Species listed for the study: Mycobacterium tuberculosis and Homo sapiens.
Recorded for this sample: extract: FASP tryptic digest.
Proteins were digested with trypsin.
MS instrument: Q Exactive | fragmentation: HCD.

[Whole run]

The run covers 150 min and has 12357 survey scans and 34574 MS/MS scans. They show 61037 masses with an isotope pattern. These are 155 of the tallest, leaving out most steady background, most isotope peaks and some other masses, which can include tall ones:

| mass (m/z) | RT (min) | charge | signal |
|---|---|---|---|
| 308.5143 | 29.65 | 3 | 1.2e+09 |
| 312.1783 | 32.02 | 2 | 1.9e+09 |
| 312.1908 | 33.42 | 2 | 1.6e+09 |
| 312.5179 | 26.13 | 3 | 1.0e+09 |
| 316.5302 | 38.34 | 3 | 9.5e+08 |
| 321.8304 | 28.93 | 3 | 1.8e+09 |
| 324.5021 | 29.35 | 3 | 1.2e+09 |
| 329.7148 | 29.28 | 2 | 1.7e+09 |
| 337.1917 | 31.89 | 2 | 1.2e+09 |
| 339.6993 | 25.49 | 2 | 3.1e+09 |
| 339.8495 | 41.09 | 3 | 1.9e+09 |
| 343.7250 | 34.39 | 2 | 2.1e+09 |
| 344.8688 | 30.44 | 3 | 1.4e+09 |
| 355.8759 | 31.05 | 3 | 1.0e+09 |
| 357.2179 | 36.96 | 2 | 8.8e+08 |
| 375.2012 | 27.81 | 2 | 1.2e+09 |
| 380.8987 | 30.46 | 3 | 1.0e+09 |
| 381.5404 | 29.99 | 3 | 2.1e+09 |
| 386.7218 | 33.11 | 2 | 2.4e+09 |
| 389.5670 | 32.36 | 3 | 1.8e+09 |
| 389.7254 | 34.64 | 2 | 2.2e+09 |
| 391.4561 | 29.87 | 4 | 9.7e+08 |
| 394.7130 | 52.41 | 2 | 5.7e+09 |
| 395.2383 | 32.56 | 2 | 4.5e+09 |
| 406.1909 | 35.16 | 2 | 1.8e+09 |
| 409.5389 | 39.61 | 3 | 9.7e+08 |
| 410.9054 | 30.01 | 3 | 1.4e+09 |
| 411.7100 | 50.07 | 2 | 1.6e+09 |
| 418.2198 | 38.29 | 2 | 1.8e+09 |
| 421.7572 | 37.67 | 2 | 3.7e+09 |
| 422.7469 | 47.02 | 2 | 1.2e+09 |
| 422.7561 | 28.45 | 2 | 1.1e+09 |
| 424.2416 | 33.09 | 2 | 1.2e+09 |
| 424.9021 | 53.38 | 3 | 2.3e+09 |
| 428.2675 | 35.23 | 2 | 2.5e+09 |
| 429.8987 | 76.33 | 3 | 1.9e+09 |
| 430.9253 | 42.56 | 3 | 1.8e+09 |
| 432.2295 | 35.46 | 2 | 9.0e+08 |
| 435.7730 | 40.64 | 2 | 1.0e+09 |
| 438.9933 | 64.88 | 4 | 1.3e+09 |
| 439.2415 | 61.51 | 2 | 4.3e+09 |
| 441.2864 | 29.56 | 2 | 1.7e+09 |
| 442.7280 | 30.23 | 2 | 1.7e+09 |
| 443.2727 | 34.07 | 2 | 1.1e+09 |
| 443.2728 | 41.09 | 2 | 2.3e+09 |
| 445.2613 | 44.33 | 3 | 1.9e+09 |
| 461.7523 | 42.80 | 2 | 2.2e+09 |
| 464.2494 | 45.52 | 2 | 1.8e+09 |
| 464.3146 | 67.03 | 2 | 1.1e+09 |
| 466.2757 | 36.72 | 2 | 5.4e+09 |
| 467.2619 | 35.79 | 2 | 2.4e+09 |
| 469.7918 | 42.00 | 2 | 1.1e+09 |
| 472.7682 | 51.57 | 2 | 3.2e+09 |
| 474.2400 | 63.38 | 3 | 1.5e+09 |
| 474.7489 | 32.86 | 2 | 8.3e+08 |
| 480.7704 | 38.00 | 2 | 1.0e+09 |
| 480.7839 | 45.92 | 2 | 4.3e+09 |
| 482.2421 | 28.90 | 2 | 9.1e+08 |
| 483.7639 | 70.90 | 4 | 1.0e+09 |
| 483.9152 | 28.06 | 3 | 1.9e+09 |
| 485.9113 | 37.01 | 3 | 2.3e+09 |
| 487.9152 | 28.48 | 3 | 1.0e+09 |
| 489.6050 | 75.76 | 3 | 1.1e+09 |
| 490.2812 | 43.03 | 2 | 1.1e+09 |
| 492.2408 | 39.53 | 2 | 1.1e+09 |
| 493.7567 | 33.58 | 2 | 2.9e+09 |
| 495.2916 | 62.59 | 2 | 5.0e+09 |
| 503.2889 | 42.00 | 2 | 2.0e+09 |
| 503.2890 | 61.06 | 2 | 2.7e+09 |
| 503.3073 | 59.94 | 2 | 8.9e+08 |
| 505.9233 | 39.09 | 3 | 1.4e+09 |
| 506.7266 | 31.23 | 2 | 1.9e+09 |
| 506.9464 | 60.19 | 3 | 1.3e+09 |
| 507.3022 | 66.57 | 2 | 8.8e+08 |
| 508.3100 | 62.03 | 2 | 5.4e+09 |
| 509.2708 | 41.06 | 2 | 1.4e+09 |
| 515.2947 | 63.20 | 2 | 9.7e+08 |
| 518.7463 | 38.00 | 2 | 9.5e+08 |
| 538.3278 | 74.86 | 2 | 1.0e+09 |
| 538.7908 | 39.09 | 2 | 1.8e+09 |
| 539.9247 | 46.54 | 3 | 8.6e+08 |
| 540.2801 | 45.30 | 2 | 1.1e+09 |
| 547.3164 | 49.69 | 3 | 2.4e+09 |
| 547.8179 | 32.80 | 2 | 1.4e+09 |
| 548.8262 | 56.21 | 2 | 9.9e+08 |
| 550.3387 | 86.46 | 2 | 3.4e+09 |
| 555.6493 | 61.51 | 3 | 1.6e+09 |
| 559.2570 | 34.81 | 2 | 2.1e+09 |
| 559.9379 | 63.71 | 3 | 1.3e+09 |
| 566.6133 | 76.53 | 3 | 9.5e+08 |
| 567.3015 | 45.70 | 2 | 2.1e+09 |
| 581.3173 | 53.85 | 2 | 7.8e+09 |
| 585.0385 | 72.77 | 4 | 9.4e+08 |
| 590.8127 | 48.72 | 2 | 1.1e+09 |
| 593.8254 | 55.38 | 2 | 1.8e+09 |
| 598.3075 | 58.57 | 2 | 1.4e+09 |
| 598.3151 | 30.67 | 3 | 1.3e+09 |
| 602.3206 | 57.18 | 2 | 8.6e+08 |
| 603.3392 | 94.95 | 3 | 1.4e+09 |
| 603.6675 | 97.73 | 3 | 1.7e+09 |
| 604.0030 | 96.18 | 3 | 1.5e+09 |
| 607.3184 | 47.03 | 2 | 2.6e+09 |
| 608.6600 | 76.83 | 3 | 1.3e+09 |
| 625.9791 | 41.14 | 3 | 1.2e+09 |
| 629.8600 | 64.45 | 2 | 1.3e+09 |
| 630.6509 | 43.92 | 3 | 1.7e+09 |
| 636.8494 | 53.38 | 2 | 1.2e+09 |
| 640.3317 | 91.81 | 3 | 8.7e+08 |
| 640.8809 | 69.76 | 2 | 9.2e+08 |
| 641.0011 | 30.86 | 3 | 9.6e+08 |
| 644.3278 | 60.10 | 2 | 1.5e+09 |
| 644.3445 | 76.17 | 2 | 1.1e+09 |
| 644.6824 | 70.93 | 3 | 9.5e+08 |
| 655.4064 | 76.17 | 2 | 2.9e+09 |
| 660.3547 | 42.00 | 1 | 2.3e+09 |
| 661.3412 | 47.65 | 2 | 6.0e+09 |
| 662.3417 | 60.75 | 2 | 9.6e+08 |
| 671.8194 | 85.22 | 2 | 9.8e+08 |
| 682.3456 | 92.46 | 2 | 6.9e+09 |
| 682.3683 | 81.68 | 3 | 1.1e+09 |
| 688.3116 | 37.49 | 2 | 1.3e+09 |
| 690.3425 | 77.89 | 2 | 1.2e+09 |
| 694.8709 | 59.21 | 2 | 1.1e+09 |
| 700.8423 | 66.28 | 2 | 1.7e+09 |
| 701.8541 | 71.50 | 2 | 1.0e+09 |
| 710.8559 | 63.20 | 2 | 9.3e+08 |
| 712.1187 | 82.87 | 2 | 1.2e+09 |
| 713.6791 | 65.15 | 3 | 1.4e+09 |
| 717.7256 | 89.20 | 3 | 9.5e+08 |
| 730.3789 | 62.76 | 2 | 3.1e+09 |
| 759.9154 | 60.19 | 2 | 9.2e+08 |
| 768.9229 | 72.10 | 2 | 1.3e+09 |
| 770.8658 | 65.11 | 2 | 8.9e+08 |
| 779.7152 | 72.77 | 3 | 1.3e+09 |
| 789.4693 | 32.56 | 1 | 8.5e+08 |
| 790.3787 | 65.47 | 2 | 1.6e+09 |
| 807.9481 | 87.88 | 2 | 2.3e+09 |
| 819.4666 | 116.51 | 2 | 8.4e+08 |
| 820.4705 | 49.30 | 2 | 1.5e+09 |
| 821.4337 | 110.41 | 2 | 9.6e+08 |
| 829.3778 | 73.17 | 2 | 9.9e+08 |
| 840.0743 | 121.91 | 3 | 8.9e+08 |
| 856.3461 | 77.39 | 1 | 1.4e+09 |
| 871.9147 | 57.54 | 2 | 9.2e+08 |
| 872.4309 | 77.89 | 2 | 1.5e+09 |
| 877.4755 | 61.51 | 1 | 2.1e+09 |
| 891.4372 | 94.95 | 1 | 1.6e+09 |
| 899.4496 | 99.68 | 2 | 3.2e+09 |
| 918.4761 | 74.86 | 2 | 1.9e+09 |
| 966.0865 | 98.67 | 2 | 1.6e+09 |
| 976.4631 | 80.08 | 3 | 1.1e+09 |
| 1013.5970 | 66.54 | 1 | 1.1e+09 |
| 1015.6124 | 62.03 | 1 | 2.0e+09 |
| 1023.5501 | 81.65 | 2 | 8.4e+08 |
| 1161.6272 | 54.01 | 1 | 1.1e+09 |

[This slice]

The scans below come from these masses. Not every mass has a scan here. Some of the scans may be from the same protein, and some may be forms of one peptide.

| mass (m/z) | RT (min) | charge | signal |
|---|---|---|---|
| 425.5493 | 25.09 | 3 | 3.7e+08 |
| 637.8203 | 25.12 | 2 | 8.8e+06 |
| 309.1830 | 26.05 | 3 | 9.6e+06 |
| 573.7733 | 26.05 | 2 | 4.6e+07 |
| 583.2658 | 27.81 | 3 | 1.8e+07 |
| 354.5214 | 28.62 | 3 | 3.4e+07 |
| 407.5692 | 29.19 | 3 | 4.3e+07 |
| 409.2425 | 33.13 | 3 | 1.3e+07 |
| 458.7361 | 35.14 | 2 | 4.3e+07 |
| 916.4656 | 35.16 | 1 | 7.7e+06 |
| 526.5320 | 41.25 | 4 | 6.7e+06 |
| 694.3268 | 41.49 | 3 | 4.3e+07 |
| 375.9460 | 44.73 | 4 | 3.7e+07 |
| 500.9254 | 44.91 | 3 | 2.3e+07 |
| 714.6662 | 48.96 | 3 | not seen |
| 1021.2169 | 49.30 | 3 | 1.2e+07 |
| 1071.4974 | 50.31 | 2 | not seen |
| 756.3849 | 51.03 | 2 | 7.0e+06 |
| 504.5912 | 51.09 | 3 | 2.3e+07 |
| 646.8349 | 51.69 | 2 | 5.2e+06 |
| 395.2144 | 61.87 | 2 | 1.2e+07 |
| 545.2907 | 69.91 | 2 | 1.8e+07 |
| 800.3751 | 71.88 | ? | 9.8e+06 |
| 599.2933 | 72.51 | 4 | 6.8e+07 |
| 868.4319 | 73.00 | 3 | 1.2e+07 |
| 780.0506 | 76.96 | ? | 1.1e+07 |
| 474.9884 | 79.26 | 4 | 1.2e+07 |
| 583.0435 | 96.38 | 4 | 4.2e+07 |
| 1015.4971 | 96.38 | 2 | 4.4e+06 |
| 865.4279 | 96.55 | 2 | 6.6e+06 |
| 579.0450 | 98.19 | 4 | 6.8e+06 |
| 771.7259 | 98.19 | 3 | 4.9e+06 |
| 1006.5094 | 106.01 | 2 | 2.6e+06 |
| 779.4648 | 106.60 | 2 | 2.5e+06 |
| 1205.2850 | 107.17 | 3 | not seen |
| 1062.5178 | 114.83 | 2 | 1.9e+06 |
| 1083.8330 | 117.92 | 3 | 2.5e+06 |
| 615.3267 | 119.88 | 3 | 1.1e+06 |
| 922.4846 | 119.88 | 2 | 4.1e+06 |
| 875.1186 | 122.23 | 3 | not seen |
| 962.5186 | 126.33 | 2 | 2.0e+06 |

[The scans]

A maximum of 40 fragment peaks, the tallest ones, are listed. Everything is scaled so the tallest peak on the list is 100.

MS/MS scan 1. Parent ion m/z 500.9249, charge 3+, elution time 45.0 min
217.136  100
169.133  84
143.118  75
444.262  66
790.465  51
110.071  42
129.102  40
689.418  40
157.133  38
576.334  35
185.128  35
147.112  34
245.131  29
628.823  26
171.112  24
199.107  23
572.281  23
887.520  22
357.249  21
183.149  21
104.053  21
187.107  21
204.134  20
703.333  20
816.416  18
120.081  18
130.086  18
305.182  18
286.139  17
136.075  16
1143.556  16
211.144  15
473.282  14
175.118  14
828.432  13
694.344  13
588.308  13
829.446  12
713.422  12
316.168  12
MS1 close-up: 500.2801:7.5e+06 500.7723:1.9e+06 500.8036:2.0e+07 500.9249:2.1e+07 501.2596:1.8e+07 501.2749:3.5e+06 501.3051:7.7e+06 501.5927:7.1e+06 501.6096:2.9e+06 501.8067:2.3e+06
Top candidate: IMIAMLDRDHTGK
Estimated confidence: 0.99
Protein: Grancalcin (GCA, P28676)
Explained peaks:
* 217.136 = a2
* 110.071 = immonium H
* 129.102 = y1-H2O
* 147.112 = y1
* 245.131 = b2
* 628.823 = y11++
* 572.281 = y10++
* 104.053 = immonium M
* 187.107 = y2-NH3
* 204.134 = y2
* 130.086 = y1-NH3
* 305.182 = y3
* 1143.556 = y10
* 694.344 = y12++
* 316.168 = internal MIA

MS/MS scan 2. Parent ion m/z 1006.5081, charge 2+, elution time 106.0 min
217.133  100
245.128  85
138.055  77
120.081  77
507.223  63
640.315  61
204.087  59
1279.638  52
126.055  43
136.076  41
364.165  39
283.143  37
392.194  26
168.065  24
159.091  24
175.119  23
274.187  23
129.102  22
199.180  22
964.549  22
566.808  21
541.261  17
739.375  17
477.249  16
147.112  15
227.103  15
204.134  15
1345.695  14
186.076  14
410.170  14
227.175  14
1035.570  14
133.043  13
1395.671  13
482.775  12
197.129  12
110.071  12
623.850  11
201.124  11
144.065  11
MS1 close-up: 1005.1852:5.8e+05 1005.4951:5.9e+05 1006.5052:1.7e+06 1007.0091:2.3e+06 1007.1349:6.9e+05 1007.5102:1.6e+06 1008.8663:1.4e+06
Top candidate: LLPFFDPDTNIVYLC(cam)GK
Estimated confidence: 0.99
Protein: Coronin-1A (CORO1A, P31146)
Explained peaks:
* 120.081 = immonium F
* 507.223 = internal PFFD
* 640.315 = y5
* 1279.638 = y11
* 136.076 = immonium Y
* 364.165 = y3
* 392.194 = internal PFF
* 129.102 = y1-H2O
* 199.180 = a2
* 541.261 = internal PDTNI
* 739.375 = y6
* 477.249 = y4
* 147.112 = y1
* 204.134 = y2
* 410.170 = internal FFD
* 227.175 = b2
* 133.043 = immonium C(cam)

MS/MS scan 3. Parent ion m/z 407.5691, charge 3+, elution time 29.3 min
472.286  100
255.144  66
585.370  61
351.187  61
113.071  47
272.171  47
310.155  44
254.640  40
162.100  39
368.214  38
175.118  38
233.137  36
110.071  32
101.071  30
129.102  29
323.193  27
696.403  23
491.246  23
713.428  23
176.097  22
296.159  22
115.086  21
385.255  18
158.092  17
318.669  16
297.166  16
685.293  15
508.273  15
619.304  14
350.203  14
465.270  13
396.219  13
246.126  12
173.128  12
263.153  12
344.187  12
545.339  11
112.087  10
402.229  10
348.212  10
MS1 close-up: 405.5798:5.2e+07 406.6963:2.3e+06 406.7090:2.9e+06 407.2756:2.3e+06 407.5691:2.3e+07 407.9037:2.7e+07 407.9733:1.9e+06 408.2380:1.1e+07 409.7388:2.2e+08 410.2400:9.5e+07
Top candidate: RGHR(cit)QLSLPR
Estimated confidence: 0.90
Protein: Proline-rich protein 4 (PRR4, Q16378)
Explained peaks:
* 472.286 = y4
* 255.144 = y2-NH3
* 585.370 = y5
* 351.187 = b3
* 272.171 = y2
* 310.155 = b5-NH3++
* 254.640 = b4++
* 175.118 = y1
* 110.071 = immonium H
* 101.071 = immonium Q
* 323.193 = a3
* 696.403 = y6-NH3
* 491.246 = b4-NH3
* 713.428 = y6
* 176.097 = b3++
* 385.255 = y3
* 158.092 = y1-NH3
* 318.669 = b5++
* 508.273 = b4
* 619.304 = b5-NH3
* 246.126 = b4-NH3++
* 112.087 = immonium R-NH3
* 348.212 = y6-H2O++

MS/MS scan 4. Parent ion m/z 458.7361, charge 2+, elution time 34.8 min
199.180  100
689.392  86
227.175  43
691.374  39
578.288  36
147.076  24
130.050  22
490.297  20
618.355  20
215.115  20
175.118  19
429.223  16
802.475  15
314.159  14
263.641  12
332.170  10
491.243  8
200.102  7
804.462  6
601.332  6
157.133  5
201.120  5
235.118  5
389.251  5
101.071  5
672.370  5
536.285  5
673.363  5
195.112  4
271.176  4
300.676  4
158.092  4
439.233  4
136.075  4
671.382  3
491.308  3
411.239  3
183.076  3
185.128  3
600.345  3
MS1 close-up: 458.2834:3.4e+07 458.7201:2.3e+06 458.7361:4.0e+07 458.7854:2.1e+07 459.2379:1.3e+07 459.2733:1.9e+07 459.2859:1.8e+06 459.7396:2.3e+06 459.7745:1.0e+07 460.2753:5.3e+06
Top candidate: HPPPPPFQ
Estimated confidence: 0.95
Protein: Proline-rich protein 4 (PRR4, Q16378)
Explained peaks:
* 147.076 = y1
* 130.050 = y1-NH3
* 215.115 = b4++
* 429.223 = b4
* 314.159 = b3-H2O
* 263.641 = b5++
* 332.170 = b3
* 235.118 = b2
* 101.071 = immonium Q
* 536.285 = internal PPPPF
* 439.233 = internal PPPF

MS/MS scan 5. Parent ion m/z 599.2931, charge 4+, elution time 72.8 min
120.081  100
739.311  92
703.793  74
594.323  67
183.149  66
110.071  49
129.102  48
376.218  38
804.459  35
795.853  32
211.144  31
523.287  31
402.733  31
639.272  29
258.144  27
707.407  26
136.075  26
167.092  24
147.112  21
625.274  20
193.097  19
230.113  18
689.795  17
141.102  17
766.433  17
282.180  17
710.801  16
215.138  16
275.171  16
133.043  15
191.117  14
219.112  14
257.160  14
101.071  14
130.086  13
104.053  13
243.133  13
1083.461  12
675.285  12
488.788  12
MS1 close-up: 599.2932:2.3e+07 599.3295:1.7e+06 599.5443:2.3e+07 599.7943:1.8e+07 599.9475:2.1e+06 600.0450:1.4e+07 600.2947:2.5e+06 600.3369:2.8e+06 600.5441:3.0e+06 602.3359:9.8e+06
Top candidate: KGDTFSC(cam)MVGH(cam)EALPLAFTQK
Estimated confidence: 0.50
Close rivals: (cam)-KGDTFSC(cam)MVGHEALPLAFTQK [0.10]; KGDTFSC(cam)M(cam)VGHEALPLAFTQK [0.05]
Same sequence; the site is what is uncertain.
Protein: Immunoglobulin heavy constant alpha 1 (IGHA1, P01876), if the peptide is right
Explained peaks for the first candidate:
* 120.081 = immonium F
* 739.311 = b13++
* 703.793 = b12++
* 594.323 = y5
* 183.149 = internal LP-CO
* 110.071 = immonium H
* 129.102 = y1-H2O
* 376.218 = y3
* 804.459 = y7
* 795.853 = b14++
* 211.144 = internal LP
* 523.287 = y4
* 402.733 = y7++
* 639.272 = b11++
* 258.144 = y2-NH3
* 707.407 = y6
* 147.112 = y1
* 230.113 = internal TQ
* 282.180 = internal ALP
* 275.171 = y2
* 133.043 = immonium C(cam)
* 191.117 = internal AF-CO
* 219.112 = internal AF
* 257.160 = y2-H2O
* 101.071 = immonium Q
* 130.086 = y1-NH3
* 104.053 = immonium M
* 1083.461 = b10

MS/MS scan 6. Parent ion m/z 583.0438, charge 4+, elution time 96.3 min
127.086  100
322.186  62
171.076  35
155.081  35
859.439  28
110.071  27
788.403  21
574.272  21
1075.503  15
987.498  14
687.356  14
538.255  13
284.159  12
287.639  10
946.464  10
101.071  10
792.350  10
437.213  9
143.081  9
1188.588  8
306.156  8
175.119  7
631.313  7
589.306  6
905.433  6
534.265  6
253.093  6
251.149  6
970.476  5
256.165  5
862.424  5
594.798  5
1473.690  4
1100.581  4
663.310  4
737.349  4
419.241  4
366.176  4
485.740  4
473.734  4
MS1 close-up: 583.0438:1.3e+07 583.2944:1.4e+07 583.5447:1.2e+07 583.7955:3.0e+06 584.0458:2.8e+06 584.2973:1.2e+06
Top candidate: GPP(ox)GLPAHLDEELQATLHDFR
Estimated confidence: 0.70
Protein: Pulmonary surfactant-associated protein A1 (SFTPA1, Q8IWL2) (or a close relative), if the peptide is right
Explained peaks:
* 127.086 = a2
* 322.186 = y2
* 171.076 = internal P(ox)G
* 155.081 = b2
* 859.439 = y7
* 110.071 = immonium H
* 788.403 = y6
* 574.272 = y4
* 987.498 = y8
* 687.356 = y5
* 284.159 = internal P(ox)GL
* 287.639 = y4++
* 946.464 = y16++
* 101.071 = immonium Q
* 437.213 = y3
* 143.081 = internal P(ox)G-CO
* 306.156 = internal PAH
* 175.119 = y1
* 631.313 = y16+++
* 589.306 = internal P(ox)GLPAH
* 534.265 = internal PAHLD
* 253.093 = internal HD
* 251.149 = internal HL
* 970.476 = y8-NH3
* 862.424 = y14++
* 1473.690 = y12
* 1100.581 = y9
* 663.310 = internal PAHLDE
* 737.349 = y12++
* 419.241 = internal LPAH
* 366.176 = internal HLD
* 485.740 = y8-NH3++

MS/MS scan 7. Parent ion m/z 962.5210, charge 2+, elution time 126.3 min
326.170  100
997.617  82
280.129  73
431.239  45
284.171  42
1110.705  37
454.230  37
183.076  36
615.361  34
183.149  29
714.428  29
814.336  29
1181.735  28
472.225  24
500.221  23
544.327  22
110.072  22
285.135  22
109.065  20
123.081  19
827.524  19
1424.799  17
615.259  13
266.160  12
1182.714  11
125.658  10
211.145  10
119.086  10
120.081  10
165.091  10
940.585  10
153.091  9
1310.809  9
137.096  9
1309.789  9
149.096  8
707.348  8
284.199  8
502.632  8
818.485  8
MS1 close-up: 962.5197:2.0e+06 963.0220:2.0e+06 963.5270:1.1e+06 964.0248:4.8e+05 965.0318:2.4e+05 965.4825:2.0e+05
Top candidate: none found

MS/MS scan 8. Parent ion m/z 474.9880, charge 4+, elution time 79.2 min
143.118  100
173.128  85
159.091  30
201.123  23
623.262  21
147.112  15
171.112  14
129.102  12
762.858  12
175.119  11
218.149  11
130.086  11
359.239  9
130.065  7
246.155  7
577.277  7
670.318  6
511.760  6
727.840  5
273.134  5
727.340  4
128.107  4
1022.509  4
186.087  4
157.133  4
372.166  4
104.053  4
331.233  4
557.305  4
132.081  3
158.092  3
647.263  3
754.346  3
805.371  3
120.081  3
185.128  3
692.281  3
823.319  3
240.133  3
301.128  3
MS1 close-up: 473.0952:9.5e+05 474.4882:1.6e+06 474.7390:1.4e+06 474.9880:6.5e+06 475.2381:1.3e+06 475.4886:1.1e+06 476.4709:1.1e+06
Top candidate: not identified

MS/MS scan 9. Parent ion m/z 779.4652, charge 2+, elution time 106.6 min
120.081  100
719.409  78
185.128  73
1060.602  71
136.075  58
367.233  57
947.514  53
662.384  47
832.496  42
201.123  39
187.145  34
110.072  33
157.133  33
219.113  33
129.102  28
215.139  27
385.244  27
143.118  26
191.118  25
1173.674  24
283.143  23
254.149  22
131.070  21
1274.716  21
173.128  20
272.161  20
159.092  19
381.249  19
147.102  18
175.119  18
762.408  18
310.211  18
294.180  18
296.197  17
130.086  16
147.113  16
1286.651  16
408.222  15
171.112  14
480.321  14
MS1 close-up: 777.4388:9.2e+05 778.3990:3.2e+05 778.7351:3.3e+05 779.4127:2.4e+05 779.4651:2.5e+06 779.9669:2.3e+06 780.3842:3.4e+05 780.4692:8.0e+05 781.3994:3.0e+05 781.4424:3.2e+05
Top candidate: LAVTILDIGPGTLFK
Estimated confidence: 0.99
Protein: Adhesion G protein-coupled receptor G3 (ADGRG3, Q86Y34)
Explained peaks:
* 120.081 = immonium F
* 719.409 = y7
* 185.128 = b2
* 1060.602 = y10
* 367.233 = b4-H2O
* 947.514 = y9
* 662.384 = y6
* 832.496 = y8
* 201.123 = internal VT
* 187.145 = internal TI-CO
* 157.133 = a2
* 129.102 = y1-H2O
* 215.139 = internal TI
* 385.244 = b4
* 143.118 = internal AV-CO
* 1173.674 = y11
* 254.149 = internal AVT-H2O
* 1274.716 = y12
* 173.128 = internal VT-CO
* 272.161 = internal AVT
* 294.180 = y2
* 130.086 = y1-NH3
* 147.113 = y1
* 171.112 = internal AV
* 480.321 = b5-H2O

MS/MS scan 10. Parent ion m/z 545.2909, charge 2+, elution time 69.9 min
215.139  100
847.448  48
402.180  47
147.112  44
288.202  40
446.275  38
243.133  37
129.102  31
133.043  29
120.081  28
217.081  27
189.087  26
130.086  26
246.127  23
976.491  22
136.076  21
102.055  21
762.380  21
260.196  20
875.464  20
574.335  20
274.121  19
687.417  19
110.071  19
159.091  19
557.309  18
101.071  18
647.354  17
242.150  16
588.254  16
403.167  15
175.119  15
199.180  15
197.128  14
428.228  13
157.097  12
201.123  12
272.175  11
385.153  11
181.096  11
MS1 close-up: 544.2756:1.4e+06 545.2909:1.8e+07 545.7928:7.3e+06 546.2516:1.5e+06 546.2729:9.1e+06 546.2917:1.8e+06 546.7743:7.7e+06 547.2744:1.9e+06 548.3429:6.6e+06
Top candidate: LEC(cam)LQWLK
Estimated confidence: 0.99
Protein: Mucin-4 (MUC4, Q99102)
Explained peaks:
* 215.139 = a2
* 847.448 = y6
* 402.180 = internal C(cam)LQ
* 147.112 = y1
* 446.275 = y3
* 243.133 = b2
* 129.102 = y1-H2O
* 133.043 = immonium C(cam)
* 130.086 = y1-NH3
* 246.127 = internal C(cam)L-CO
* 976.491 = y7
* 102.055 = immonium E
* 260.196 = y2
* 574.335 = y4
* 274.121 = internal C(cam)L
* 687.417 = y5
* 159.091 = immonium W
* 557.309 = y4-NH3
* 101.071 = immonium Q
* 242.150 = internal LQ
* 403.167 = b3
* 428.228 = internal LQW
* 385.153 = b3-H2O

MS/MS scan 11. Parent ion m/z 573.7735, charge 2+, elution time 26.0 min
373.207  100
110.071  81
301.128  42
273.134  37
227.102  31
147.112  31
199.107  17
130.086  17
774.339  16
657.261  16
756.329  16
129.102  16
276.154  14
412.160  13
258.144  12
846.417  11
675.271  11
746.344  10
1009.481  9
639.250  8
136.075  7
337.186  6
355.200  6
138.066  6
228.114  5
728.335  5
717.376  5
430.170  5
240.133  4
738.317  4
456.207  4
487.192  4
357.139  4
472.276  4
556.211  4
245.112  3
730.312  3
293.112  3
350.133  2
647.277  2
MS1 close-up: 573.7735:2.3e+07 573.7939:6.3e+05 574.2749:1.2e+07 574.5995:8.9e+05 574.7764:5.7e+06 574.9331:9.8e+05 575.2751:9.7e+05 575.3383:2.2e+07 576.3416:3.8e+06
Top candidate: HYEGSTVPEK
Estimated confidence: 0.99
Protein: Haptoglobin (HP, P00738)
Explained peaks:
* 373.207 = y3
* 110.071 = immonium H
* 301.128 = b2
* 273.134 = a2
* 227.102 = internal PE
* 147.112 = y1
* 199.107 = internal PE-CO
* 130.086 = y1-NH3
* 774.339 = b7
* 657.261 = b6-H2O
* 756.329 = b7-H2O
* 129.102 = y1-H2O
* 276.154 = y2
* 412.160 = b3-H2O
* 258.144 = y2-H2O
* 846.417 = y8
* 675.271 = b6
* 746.344 = a7
* 1009.481 = y9
* 136.075 = immonium Y
* 355.200 = y3-H2O
* 717.376 = y7
* 430.170 = b3
* 487.192 = b4
* 472.276 = y4
* 556.211 = b5-H2O
* 293.112 = internal YE
* 350.133 = internal YEG
* 647.277 = a6

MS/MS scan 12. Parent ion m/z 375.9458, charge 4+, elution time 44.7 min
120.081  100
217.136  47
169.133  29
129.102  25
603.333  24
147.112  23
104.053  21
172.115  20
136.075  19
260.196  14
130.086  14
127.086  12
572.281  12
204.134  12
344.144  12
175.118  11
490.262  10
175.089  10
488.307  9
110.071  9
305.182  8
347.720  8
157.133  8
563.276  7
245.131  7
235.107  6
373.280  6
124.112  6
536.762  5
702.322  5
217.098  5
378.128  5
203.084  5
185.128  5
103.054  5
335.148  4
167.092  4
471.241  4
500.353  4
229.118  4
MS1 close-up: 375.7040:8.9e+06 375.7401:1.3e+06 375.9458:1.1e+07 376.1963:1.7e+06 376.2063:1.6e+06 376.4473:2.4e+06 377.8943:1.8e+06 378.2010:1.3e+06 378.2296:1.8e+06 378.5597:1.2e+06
The same neutral mass as scan 1, in a different charge state and at about the same time. Shared peaks include scan 1's b2, y1, y2, y3 and y10++.
Top candidate: IMIAMLDRDHTGK
Estimated confidence: 0.99
Protein: Grancalcin (GCA, P28676)
Explained peaks:
* 217.136 = a2
* 129.102 = y1-H2O
* 147.112 = y1
* 104.053 = immonium M
* 130.086 = y1-NH3
* 572.281 = y10++
* 204.134 = y2
* 110.071 = immonium H
* 305.182 = y3
* 563.276 = y10-H2O++
* 245.131 = b2
* 536.762 = y9++
* 471.241 = y8++

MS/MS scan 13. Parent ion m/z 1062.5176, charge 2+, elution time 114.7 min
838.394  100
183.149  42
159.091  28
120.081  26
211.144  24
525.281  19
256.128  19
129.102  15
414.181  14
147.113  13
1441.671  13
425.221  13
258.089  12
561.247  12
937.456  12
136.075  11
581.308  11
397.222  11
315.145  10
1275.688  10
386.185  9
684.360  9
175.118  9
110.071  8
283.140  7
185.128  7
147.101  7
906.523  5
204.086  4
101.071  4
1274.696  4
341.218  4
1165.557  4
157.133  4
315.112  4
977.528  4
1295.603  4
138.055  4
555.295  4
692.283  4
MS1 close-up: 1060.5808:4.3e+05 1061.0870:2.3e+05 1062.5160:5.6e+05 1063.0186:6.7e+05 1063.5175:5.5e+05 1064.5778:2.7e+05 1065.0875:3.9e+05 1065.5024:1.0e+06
Top candidate: SAPIWQFEDLVPC(cam)GVFMK
Estimated confidence: 0.99
Protein: Lysosomal Pro-X carboxypeptidase (PRCP, P42785)
Explained peaks:
* 838.394 = y7
* 183.149 = internal PI-CO
* 159.091 = immonium W
* 120.081 = immonium F
* 211.144 = internal PI
* 525.281 = internal PIWQ
* 256.128 = b3
* 129.102 = y1-H2O
* 414.181 = internal VPC(cam)G
* 147.113 = y1
* 1441.671 = y12
* 425.221 = y3
* 258.089 = internal PC(cam)
* 561.247 = internal PC(cam)GVF
* 937.456 = y8
* 581.308 = y5
* 397.222 = internal PIW
* 315.145 = internal WQ
* 101.071 = immonium Q
* 1165.557 = y10
* 315.112 = internal PC(cam)G
* 555.295 = b5
* 692.283 = internal PC(cam)GVFM

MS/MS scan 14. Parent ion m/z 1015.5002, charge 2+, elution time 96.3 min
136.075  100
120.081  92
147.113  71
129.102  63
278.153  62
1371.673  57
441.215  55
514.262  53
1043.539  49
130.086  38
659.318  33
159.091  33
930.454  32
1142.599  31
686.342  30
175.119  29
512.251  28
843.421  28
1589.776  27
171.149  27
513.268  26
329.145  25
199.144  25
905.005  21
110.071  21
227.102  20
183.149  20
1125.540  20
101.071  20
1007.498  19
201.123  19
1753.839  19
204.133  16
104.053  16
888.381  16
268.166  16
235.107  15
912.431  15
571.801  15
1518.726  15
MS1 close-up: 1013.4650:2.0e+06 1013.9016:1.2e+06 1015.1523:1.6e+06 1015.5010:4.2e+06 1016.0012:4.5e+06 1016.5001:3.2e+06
Top candidate: RLEDLSESIVNDFAYMK
Estimated confidence: 0.99
Protein: Transmembrane emp24 domain-containing protein 10 (TMED10, P49755)
Explained peaks:
* 136.075 = immonium Y
* 120.081 = immonium F
* 147.113 = y1
* 129.102 = y1-H2O
* 278.153 = y2
* 1371.673 = b12
* 441.215 = y3
* 514.262 = b4
* 1043.539 = b9
* 130.086 = y1-NH3
* 659.318 = y5
* 930.454 = b8
* 1142.599 = b10
* 686.342 = b12++
* 512.251 = y4
* 843.421 = b7
* 1589.776 = b14
* 513.268 = b9-H2O++
* 329.145 = internal VND
* 201.123 = internal LS
* 104.053 = immonium M
* 888.381 = y7
* 235.107 = internal AY
* 912.431 = b8-H2O
* 571.801 = b10++
* 1518.726 = b13

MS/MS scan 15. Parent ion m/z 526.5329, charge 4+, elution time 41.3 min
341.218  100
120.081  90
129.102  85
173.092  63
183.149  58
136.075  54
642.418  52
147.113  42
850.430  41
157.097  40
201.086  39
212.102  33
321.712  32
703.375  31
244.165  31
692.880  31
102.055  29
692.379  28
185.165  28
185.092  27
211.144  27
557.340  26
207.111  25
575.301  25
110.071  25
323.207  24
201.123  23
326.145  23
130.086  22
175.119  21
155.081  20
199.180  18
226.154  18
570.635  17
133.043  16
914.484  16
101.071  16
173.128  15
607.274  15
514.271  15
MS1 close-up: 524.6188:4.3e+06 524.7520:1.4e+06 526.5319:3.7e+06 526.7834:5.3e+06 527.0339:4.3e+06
Top candidate: LPPSPNNPPKFPNPHQPPK
Estimated confidence: 0.90
Protein: Mucin-7 (MUC7, Q8TAX7)
Explained peaks:
* 341.218 = y3
* 120.081 = immonium F
* 129.102 = y1-H2O
* 183.149 = a2
* 147.113 = y1
* 244.165 = y2
* 692.880 = y12++ 13C
* 692.379 = y12++
* 211.144 = b2
* 110.071 = immonium H
* 323.207 = y3-H2O
* 326.145 = internal PNN
* 130.086 = y1-NH3
* 226.154 = y2-H2O
* 101.071 = immonium Q

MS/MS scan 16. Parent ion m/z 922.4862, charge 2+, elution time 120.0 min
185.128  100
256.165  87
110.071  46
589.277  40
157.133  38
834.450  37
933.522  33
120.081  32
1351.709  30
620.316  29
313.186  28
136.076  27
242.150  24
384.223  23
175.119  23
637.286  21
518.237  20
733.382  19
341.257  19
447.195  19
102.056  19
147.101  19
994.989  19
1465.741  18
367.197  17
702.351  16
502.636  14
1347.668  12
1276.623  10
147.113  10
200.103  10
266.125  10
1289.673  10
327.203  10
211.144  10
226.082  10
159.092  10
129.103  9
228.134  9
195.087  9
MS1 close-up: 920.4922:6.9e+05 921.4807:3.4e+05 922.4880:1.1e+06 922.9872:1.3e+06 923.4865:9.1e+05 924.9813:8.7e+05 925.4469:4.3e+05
Top candidate: IAALQAFADQLIAAGHYA
Estimated confidence: 0.90
Protein: Spectrin alpha chain, non-erythrocytic 1 (SPTAN1, Q13813)
Explained peaks:
* 185.128 = b2
* 256.165 = b3
* 110.071 = immonium H
* 589.277 = y6
* 157.133 = a2
* 120.081 = immonium F
* 313.186 = internal ALQ
* 136.076 = immonium Y
* 242.150 = internal LQ
* 384.223 = internal AALQ
* 518.237 = y5
* 447.195 = y4
* 702.351 = y7
* 1347.668 = y13
* 1276.623 = y12
* 200.103 = internal QA
* 266.125 = internal AGH
* 195.087 = internal GH

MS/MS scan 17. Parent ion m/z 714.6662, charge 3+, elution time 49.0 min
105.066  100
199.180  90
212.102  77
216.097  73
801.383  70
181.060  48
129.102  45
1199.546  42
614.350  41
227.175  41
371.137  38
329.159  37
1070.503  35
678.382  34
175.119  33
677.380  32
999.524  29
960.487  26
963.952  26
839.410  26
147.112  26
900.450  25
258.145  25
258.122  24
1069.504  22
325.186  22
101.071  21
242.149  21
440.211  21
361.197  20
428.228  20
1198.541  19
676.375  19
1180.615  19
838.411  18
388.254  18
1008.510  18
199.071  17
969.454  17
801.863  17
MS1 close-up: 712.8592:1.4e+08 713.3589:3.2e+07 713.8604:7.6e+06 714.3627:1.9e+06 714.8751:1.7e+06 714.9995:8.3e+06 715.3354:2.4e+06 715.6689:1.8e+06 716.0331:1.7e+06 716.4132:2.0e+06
Top candidate: SQPNLDTC(cam)AFHEQPELQK
Estimated confidence: 0.90
Protein: Cystatin-S (CST4, P01036) (or a close relative)
Explained peaks:
* 216.097 = b2
* 129.102 = y1-H2O
* 614.350 = y5
* 963.952 = y16++
* 147.112 = y1
* 258.145 = y2-NH3
* 101.071 = immonium Q
* 388.254 = y3
* 1008.510 = y8
* 199.071 = b2-NH3
* 801.863 = y13++

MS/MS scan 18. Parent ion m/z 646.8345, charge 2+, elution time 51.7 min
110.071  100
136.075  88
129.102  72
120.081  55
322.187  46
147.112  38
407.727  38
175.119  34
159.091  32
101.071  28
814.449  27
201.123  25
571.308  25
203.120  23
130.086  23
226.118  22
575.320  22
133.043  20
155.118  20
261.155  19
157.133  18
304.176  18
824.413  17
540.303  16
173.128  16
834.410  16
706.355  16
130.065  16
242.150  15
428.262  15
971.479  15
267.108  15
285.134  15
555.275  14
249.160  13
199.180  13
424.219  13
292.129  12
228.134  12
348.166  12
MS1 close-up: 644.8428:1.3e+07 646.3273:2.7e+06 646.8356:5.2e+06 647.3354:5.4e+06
Top candidate: ALHFAISEYNK
Estimated confidence: 0.99
Protein: Cystatin-S (CST4, P01036) (or a close relative)
Explained peaks:
* 110.071 = immonium H
* 136.075 = immonium Y
* 129.102 = y1-H2O
* 120.081 = immonium F
* 322.187 = b3
* 147.112 = y1
* 201.123 = internal IS
* 130.086 = y1-NH3
* 261.155 = y2
* 157.133 = a2
* 304.176 = b3-H2O
* 824.413 = y7
* 173.128 = internal IS-CO
* 971.479 = y8
* 285.134 = internal HF
* 424.219 = y3

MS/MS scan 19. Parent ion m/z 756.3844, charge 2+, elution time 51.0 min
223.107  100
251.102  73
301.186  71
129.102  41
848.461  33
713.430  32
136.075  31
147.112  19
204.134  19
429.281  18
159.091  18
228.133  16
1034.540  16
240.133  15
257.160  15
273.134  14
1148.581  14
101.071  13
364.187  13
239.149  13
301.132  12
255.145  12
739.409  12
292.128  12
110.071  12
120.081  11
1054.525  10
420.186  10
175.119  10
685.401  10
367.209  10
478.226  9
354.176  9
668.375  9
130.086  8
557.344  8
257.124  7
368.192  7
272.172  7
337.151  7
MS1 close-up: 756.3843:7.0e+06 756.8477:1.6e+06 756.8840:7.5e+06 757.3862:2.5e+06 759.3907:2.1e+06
Top candidate: SYLNWYQQKPGK
Estimated confidence: 0.99
Protein: Immunoglobulin kappa variable 1-39 (IGKV1-39, P01597)
Explained peaks:
* 223.107 = a2
* 251.102 = b2
* 301.186 = y3
* 129.102 = y1-H2O
* 848.461 = y7
* 136.075 = immonium Y
* 147.112 = y1
* 204.134 = y2
* 429.281 = y4
* 159.091 = immonium W
* 228.133 = internal LN
* 1034.540 = y8
* 257.160 = internal QK
* 1148.581 = y9
* 101.071 = immonium Q
* 364.187 = b3
* 292.128 = internal YQ
* 420.186 = internal YQQ
* 685.401 = y6
* 478.226 = b4
* 668.375 = y6-NH3
* 130.086 = y1-NH3
* 557.344 = y5
* 257.124 = internal QQ

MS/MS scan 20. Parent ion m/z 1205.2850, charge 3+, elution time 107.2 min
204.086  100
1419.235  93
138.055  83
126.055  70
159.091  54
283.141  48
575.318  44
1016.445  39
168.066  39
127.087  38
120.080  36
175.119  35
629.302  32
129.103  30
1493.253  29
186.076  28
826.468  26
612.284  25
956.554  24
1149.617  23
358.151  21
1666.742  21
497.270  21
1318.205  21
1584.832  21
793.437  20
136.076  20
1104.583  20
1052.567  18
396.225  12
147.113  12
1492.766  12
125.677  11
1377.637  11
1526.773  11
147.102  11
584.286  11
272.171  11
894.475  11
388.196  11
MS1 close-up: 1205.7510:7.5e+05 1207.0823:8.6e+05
Top candidate: unknown

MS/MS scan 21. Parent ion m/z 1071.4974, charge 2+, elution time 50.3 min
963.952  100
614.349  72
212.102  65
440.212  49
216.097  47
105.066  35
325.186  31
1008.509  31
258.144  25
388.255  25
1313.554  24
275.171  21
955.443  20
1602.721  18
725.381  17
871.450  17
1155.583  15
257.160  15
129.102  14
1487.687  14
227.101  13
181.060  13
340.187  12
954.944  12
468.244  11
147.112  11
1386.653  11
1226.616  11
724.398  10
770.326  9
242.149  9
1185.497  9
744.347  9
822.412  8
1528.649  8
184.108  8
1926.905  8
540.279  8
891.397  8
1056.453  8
The same neutral mass as scan 17, in a different charge state. Recurring here: that scan's b2, y1, y3, y5, y8 and y16++.
Top candidate: SQPNLDTC(cam)AFHEQPELQK
Estimated confidence: 0.99
Protein: Cystatin-S (CST4, P01036) (or a close relative)
Explained peaks:
* 963.952 = y16++
* 614.349 = y5
* 212.102 = internal PN
* 440.212 = internal PNLD
* 216.097 = b2
* 325.186 = internal PNL
* 1008.509 = y8
* 258.144 = y2-NH3
* 388.255 = y3
* 275.171 = y2
* 955.443 = y16-NH3++
* 1602.721 = y13
* 725.381 = y6-NH3
* 871.450 = y7
* 1155.583 = y9
* 257.160 = y2-H2O
* 129.102 = y1-H2O
* 1487.687 = y12
* 227.101 = internal PE
* 340.187 = internal PEL
* 954.944 = y16-H2O++
* 468.244 = internal QPEL
* 147.112 = y1
* 1386.653 = y11
* 1226.616 = y10
* 724.398 = y6-H2O
* 242.149 = internal LQ
* 744.347 = y12++
* 1528.649 = b13
* 184.108 = internal PN-CO
* 1926.905 = y16
* 540.279 = b5

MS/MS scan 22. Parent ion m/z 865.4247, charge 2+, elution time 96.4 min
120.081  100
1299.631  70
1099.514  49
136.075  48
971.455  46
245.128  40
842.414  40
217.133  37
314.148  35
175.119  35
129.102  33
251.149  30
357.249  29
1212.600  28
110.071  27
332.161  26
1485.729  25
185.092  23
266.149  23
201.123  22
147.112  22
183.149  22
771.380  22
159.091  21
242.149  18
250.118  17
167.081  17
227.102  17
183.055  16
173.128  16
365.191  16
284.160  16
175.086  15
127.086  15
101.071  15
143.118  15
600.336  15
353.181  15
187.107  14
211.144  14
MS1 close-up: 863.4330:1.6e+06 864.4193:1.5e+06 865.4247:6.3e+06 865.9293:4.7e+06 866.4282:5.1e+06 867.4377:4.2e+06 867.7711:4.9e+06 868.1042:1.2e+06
Top candidate: FPSVSLQEASSFFQR
Estimated confidence: 0.99
Protein: Proline-rich protein 4 (PRR4, Q16378)
Explained peaks:
* 120.081 = immonium F
* 1299.631 = y11
* 1099.514 = y9
* 971.455 = y8
* 245.128 = b2
* 842.414 = y7
* 217.133 = a2
* 314.148 = b3-H2O
* 175.119 = y1
* 1212.600 = y10
* 332.161 = b3
* 1485.729 = y13
* 185.092 = internal PS
* 266.149 = internal PSV-H2O
* 201.123 = internal SL
* 771.380 = y6
* 242.149 = internal LQ
* 167.081 = internal PS-H2O
* 173.128 = internal SL-CO
* 284.160 = internal PSV
* 101.071 = immonium Q
* 187.107 = internal SV

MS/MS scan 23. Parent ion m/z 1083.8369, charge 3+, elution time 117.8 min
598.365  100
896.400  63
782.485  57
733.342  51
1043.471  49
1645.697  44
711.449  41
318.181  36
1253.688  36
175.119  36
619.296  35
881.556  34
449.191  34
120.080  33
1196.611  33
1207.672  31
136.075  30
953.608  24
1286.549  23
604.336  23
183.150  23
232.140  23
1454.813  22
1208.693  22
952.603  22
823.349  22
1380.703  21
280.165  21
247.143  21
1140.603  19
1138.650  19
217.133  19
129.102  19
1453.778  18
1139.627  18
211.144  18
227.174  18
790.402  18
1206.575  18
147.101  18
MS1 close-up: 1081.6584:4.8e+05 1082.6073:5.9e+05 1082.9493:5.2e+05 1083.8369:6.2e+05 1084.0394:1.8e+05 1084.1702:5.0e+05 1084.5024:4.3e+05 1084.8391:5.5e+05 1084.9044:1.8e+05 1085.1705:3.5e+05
Top candidate: TAGYGINILGMDPLSTPFDNEFYNGLC(cam)NR
Estimated confidence: 0.90
Protein: Complement component C9 (C9, P02748)
Explained peaks:
* 896.400 = y7
* 733.342 = y6
* 1043.471 = y8
* 1645.697 = y13
* 175.119 = y1
* 619.296 = y5
* 449.191 = y3
* 120.080 = immonium F
* 136.075 = immonium Y
* 1286.549 = y10
* 823.349 = y13++
* 790.402 = b8
* 1206.575 = b12

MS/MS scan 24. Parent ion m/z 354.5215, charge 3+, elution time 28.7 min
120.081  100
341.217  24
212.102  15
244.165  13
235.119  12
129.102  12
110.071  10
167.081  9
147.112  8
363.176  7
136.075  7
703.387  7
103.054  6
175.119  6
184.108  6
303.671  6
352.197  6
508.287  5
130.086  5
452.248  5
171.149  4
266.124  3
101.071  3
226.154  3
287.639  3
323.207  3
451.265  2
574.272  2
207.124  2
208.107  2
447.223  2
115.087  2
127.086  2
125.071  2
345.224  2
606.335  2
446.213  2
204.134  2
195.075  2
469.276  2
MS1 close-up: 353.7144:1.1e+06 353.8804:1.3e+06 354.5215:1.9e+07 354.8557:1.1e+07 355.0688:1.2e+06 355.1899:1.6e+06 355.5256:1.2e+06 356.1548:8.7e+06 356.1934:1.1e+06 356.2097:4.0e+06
Against scan 15, this peptide measures about 1041.56 Da lighter. Shared peaks include scan 15's y1, y2 and y3.
Top candidate: FPNPHQPPK
Estimated confidence: 0.99
Protein: Mucin-7 (MUC7, Q8TAX7)
Explained peaks:
* 120.081 = immonium F
* 341.217 = y3
* 212.102 = internal PN
* 244.165 = y2
* 235.119 = internal PH
* 129.102 = y1-H2O
* 110.071 = immonium H
* 147.112 = y1
* 363.176 = internal PHQ
* 703.387 = y6
* 184.108 = internal PN-CO
* 303.671 = y5++
* 352.197 = y6++
* 130.086 = y1-NH3
* 452.248 = y4-NH3
* 266.124 = internal HQ
* 101.071 = immonium Q
* 226.154 = y2-H2O
* 323.207 = y3-H2O
* 451.265 = y4-H2O
* 574.272 = internal PNPHQ
* 207.124 = internal PH-CO
* 606.335 = y5
* 446.213 = internal PNPH
* 469.276 = y4

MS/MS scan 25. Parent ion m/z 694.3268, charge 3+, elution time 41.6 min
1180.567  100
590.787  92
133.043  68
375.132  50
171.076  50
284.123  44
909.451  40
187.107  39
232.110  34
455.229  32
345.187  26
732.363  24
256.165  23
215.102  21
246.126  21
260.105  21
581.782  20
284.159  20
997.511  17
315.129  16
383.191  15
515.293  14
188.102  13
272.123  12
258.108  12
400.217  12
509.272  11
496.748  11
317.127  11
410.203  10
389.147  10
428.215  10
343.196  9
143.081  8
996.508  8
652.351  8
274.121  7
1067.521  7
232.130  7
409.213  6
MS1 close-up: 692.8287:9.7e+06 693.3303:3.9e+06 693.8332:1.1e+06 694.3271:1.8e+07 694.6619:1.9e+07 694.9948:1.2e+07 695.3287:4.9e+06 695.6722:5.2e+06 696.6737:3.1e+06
Top candidate: DVC(cam)VGSP(ox)GIP(ox)GTP(ox)GSHGLP(ox)GR
Estimated confidence: 0.40
Protein: Pulmonary surfactant-associated protein A1 (SFTPA1, Q8IWL2) (or a close relative), if the peptide is right
Explained peaks:
* 1180.567 = y12
* 590.787 = y12++
* 133.043 = immonium C(cam)
* 375.132 = b3
* 171.076 = internal P(ox)G
* 909.451 = y9
* 187.107 = a2
* 232.110 = internal VC(cam)-CO
* 455.229 = y9++
* 345.187 = y3
* 732.363 = y15++
* 215.102 = b2
* 260.105 = internal VC(cam)
* 581.782 = y12-H2O++
* 284.159 = internal P(ox)GI
* 315.129 = internal GSP(ox)G
* 515.293 = y5
* 272.123 = internal P(ox)GT
* 258.108 = internal GSP(ox)
* 496.748 = y10-H2O++
* 317.127 = internal C(cam)VG
* 143.081 = internal P(ox)G-CO
* 652.351 = y6
* 1067.521 = y11

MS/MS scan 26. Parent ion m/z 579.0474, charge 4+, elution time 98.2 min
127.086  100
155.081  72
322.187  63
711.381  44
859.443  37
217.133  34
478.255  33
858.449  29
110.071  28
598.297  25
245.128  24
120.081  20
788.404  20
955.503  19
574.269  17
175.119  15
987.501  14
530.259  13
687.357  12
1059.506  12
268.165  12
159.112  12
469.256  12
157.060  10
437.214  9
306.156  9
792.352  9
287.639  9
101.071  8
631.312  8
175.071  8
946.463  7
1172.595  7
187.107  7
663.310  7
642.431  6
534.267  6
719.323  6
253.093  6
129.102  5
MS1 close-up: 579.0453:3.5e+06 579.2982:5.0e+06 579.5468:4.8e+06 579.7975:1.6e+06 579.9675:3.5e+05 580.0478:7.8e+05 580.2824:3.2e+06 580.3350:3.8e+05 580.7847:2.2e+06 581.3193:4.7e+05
Top candidate: GPPGLPAHLDEELQATLHDFR
Estimated confidence: 0.99
Protein: Pulmonary surfactant-associated protein A1 (SFTPA1, Q8IWL2) (or a close relative)
Explained peaks:
* 127.086 = a2
* 155.081 = b2
* 322.187 = y2
* 859.443 = y7
* 478.255 = b10++
* 110.071 = immonium H
* 598.297 = b12-H2O++
* 120.081 = immonium F
* 788.404 = y6
* 955.503 = b10
* 574.269 = y4
* 175.119 = y1
* 987.501 = y8
* 687.357 = y5
* 268.165 = internal PGL
* 437.214 = y3
* 306.156 = internal PAH
* 287.639 = y4++
* 101.071 = immonium Q
* 631.312 = y16+++
* 946.463 = y16++
* 663.310 = internal PAHLDE
* 534.267 = internal PAHLD
* 253.093 = internal HD

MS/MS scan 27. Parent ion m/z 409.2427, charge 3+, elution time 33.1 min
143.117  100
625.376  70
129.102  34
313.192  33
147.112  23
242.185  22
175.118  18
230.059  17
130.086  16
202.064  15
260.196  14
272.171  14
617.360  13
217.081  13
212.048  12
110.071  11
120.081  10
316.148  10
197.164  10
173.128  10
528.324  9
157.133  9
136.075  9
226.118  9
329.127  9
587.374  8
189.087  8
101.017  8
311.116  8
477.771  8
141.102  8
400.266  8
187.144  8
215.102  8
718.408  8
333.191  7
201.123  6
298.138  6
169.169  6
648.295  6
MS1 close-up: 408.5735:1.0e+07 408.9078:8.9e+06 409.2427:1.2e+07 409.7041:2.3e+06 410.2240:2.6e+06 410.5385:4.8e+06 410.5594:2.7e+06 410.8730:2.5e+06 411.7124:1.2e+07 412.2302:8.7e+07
Top candidate: TDAKAIPGARPK picked at isotope +1
Estimated confidence: 0.40
Close rivals: LQRNLGPALSR picked at isotope +1 [0.20]
The evidence is split between these peptides.
Explained peaks for the first candidate:
* 625.376 = y6
* 129.102 = y1-H2O
* 313.192 = y6++
* 147.112 = y1
* 130.086 = y1-NH3
* 217.081 = b2
* 528.324 = y5
* 226.118 = internal PGA
* 189.087 = a2
* 400.266 = y3

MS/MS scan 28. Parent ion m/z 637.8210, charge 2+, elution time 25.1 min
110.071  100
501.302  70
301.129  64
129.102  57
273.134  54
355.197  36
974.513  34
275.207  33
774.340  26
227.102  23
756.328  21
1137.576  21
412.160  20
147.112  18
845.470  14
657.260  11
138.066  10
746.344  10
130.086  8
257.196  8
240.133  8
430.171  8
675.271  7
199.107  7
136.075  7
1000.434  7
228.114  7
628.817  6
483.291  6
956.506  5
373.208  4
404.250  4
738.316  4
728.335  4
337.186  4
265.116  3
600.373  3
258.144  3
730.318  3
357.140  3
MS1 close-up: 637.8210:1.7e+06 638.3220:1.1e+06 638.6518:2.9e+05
Against scan 11, the neutral mass is about 128.10 Da heavier. Recurring here: that scan's b2, b3, b6, b7 and y1. Moved by the same mass: that scan's y2 to 404.250 (y3 here), y3 to 501.302 (y4 here), y4 to 600.373 (y5 here), y7 to 845.470 (y8 here), y8 to 974.513 (y9 here).
Top candidate: HYEGSTVPEKK
Estimated confidence: 0.99
Protein: Haptoglobin (HP, P00738)
Explained peaks:
* 110.071 = immonium H
* 501.302 = y4
* 301.129 = b2
* 129.102 = y1-H2O
* 273.134 = a2
* 355.197 = internal PEK
* 974.513 = y9
* 275.207 = y2
* 774.340 = b7
* 227.102 = internal PE
* 756.328 = b7-H2O
* 1137.576 = y10
* 412.160 = b3-H2O
* 147.112 = y1
* 845.470 = y8
* 657.260 = b6-H2O
* 746.344 = a7
* 130.086 = y1-NH3
* 257.196 = y2-H2O
* 240.133 = internal EK-H2O
* 430.171 = b3
* 675.271 = b6
* 199.107 = internal PE-CO
* 136.075 = immonium Y
* 1000.434 = b9
* 628.817 = precursor-H2O++
* 483.291 = y4-H2O
* 956.506 = y9-H2O
* 404.250 = y3
* 337.186 = internal PEK-H2O
* 600.373 = y5
* 258.144 = internal EK

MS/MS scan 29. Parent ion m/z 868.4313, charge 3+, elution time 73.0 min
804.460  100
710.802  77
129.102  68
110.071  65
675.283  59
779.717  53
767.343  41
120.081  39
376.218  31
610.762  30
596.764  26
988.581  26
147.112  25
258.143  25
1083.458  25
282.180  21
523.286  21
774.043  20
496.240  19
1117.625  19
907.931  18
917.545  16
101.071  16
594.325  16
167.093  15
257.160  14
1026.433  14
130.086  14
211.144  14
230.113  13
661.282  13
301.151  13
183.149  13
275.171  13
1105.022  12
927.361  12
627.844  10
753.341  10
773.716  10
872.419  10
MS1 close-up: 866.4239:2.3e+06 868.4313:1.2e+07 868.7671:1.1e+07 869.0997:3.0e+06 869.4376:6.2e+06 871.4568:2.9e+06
Top candidate: unidentified

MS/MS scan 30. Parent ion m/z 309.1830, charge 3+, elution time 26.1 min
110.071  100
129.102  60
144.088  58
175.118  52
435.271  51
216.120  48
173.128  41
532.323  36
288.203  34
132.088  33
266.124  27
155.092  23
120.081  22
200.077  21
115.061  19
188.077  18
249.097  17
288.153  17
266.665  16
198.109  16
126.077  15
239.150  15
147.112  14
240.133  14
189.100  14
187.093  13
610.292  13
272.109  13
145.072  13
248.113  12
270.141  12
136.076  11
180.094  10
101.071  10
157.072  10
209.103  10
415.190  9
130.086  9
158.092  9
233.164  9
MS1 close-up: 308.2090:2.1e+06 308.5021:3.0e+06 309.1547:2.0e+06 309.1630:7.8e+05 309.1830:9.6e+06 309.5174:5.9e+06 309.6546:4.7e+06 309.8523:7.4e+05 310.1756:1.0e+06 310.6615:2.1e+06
Top candidate: HQKPFIR
Estimated confidence: 0.99
Protein: Mucin-7 (MUC7, Q8TAX7)
Explained peaks:
* 110.071 = immonium H
* 175.118 = y1
* 435.271 = y3
* 532.323 = y4
* 288.203 = y2
* 266.124 = b2
* 120.081 = immonium F
* 249.097 = b2-NH3
* 266.665 = y4++
* 189.100 = b3-NH3++
* 248.113 = b2-H2O
* 101.071 = immonium Q
* 158.092 = y1-NH3

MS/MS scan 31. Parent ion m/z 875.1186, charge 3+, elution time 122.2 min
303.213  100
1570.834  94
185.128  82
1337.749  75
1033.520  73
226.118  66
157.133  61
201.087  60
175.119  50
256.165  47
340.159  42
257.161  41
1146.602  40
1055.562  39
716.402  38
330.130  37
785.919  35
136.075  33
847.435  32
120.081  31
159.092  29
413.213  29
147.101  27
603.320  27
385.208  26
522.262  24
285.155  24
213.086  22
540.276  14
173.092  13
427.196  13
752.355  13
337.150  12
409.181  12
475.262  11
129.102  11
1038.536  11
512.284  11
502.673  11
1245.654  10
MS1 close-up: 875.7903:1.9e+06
Top candidate: ALAEEPQNSLPDIVIWMLQGDKR
Estimated confidence: 0.99
Protein: Dysferlin (DYSF, O75923)
Explained peaks:
* 303.213 = y2
* 1570.834 = y13
* 185.128 = b2
* 1033.520 = y8
* 226.118 = internal PQ
* 157.133 = a2
* 201.087 = internal AE
* 175.119 = y1
* 256.165 = b3
* 340.159 = internal PQN
* 1146.602 = y9
* 1055.562 = y18++
* 716.402 = y6
* 330.130 = internal AEE
* 785.919 = y13++
* 847.435 = y7
* 159.092 = immonium W
* 603.320 = y5
* 385.208 = b4
* 213.086 = internal PD
* 540.276 = internal PQNSL
* 173.092 = internal AE-CO
* 475.262 = y4

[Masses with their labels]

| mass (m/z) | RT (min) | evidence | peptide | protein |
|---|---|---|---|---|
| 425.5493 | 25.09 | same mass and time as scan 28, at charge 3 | HYEGSTVPEKK | HP |
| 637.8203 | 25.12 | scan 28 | HYEGSTVPEKK | HP |
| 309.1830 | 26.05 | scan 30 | HQKPFIR | MUC7 |
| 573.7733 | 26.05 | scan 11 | HYEGSTVPEK | HP |
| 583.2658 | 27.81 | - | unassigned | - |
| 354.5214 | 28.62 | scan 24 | FPNPHQPPK | MUC7 |
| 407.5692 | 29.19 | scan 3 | RGHR(cit)QLSLPR | PRR4 |
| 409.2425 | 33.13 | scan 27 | TDAKAIPGARPK picked at isotope +1 (only a guess) | - |
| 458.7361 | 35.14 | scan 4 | HPPPPPFQ | PRR4 |
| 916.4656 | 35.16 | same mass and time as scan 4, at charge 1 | HPPPPPFQ | PRR4 |
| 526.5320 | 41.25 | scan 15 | LPPSPNNPPKFPNPHQPPK | MUC7 |
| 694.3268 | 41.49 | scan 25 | DVC(cam)VGSP(ox)GIP(ox)GTP(ox)GSHGLP(ox)GR (only a guess) | SFTPA1 (or a close relative), if the peptide is right |
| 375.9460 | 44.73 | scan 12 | IMIAMLDRDHTGK | GCA |
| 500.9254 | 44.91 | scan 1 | IMIAMLDRDHTGK | GCA |
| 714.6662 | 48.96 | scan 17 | SQPNLDTC(cam)AFHEQPELQK | CST4 (or a close relative) |
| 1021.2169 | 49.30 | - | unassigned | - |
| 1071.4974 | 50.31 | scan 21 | SQPNLDTC(cam)AFHEQPELQK | CST4 (or a close relative) |
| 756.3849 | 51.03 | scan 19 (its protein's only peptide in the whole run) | SYLNWYQQKPGK | IGKV1-39 (rests on one peptide) |
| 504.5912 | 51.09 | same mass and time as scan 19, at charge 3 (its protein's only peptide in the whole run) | SYLNWYQQKPGK | IGKV1-39 (rests on one peptide) |
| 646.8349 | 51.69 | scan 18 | ALHFAISEYNK | CST4 (or a close relative) |
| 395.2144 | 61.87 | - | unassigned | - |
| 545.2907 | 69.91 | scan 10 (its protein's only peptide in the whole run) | LEC(cam)LQWLK | MUC4 (rests on one peptide) |
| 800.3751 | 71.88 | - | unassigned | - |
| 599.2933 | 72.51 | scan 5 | KGDTFSC(cam)MVGH(cam)EALPLAFTQK (uncertain) | IGHA1, if the peptide is right |
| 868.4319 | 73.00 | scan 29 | unassigned | - |
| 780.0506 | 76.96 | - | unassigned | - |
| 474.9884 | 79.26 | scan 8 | unassigned | - |
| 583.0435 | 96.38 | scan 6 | GPP(ox)GLPAHLDEELQATLHDFR (uncertain) | SFTPA1 (or a close relative), if the peptide is right |
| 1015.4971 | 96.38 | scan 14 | RLEDLSESIVNDFAYMK | TMED10 |
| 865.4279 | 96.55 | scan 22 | FPSVSLQEASSFFQR | PRR4 |
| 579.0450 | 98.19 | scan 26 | GPPGLPAHLDEELQATLHDFR | SFTPA1 (or a close relative) |
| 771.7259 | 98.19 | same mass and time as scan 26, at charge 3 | GPPGLPAHLDEELQATLHDFR | SFTPA1 (or a close relative) |
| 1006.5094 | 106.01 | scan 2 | LLPFFDPDTNIVYLC(cam)GK | CORO1A |
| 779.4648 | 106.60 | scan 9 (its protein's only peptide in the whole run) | LAVTILDIGPGTLFK | ADGRG3 (rests on one peptide) |
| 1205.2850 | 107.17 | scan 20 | unassigned | - |
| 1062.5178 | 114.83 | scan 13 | SAPIWQFEDLVPC(cam)GVFMK | PRCP |
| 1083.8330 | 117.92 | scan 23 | TAGYGINILGMDPLSTPFDNEFYNGLC(cam)NR | C9 |
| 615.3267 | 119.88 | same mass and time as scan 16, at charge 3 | IAALQAFADQLIAAGHYA | SPTAN1 |
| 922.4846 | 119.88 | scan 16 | IAALQAFADQLIAAGHYA | SPTAN1 |
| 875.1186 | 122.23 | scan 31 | ALAEEPQNSLPDIVIWMLQGDKR | DYSF |
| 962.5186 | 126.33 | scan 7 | unassigned | - |

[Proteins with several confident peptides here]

- Scans 3, 4 and 22: 3 peptides of Proline-rich protein 4 (PRR4, Q16378). These scans cover residues 82-89 and 97-121 of its 134 residues.
- Scans 11 and 28: 2 peptides of Haptoglobin (HP, P00738). These scans cover residues 312-322 of its 406 residues.
- Scans 15, 24 and 30: 3 peptides of Mucin-7 (MUC7, Q8TAX7). These scans cover residues 54-60 and 74-92 of its 377 residues.
- Scans 17, 18 and 21: 2 peptides of Cystatin-S (CST4, P01036). These scans cover residues 47-57 and 97-114 of its 141 residues. Each could also come from a close relative.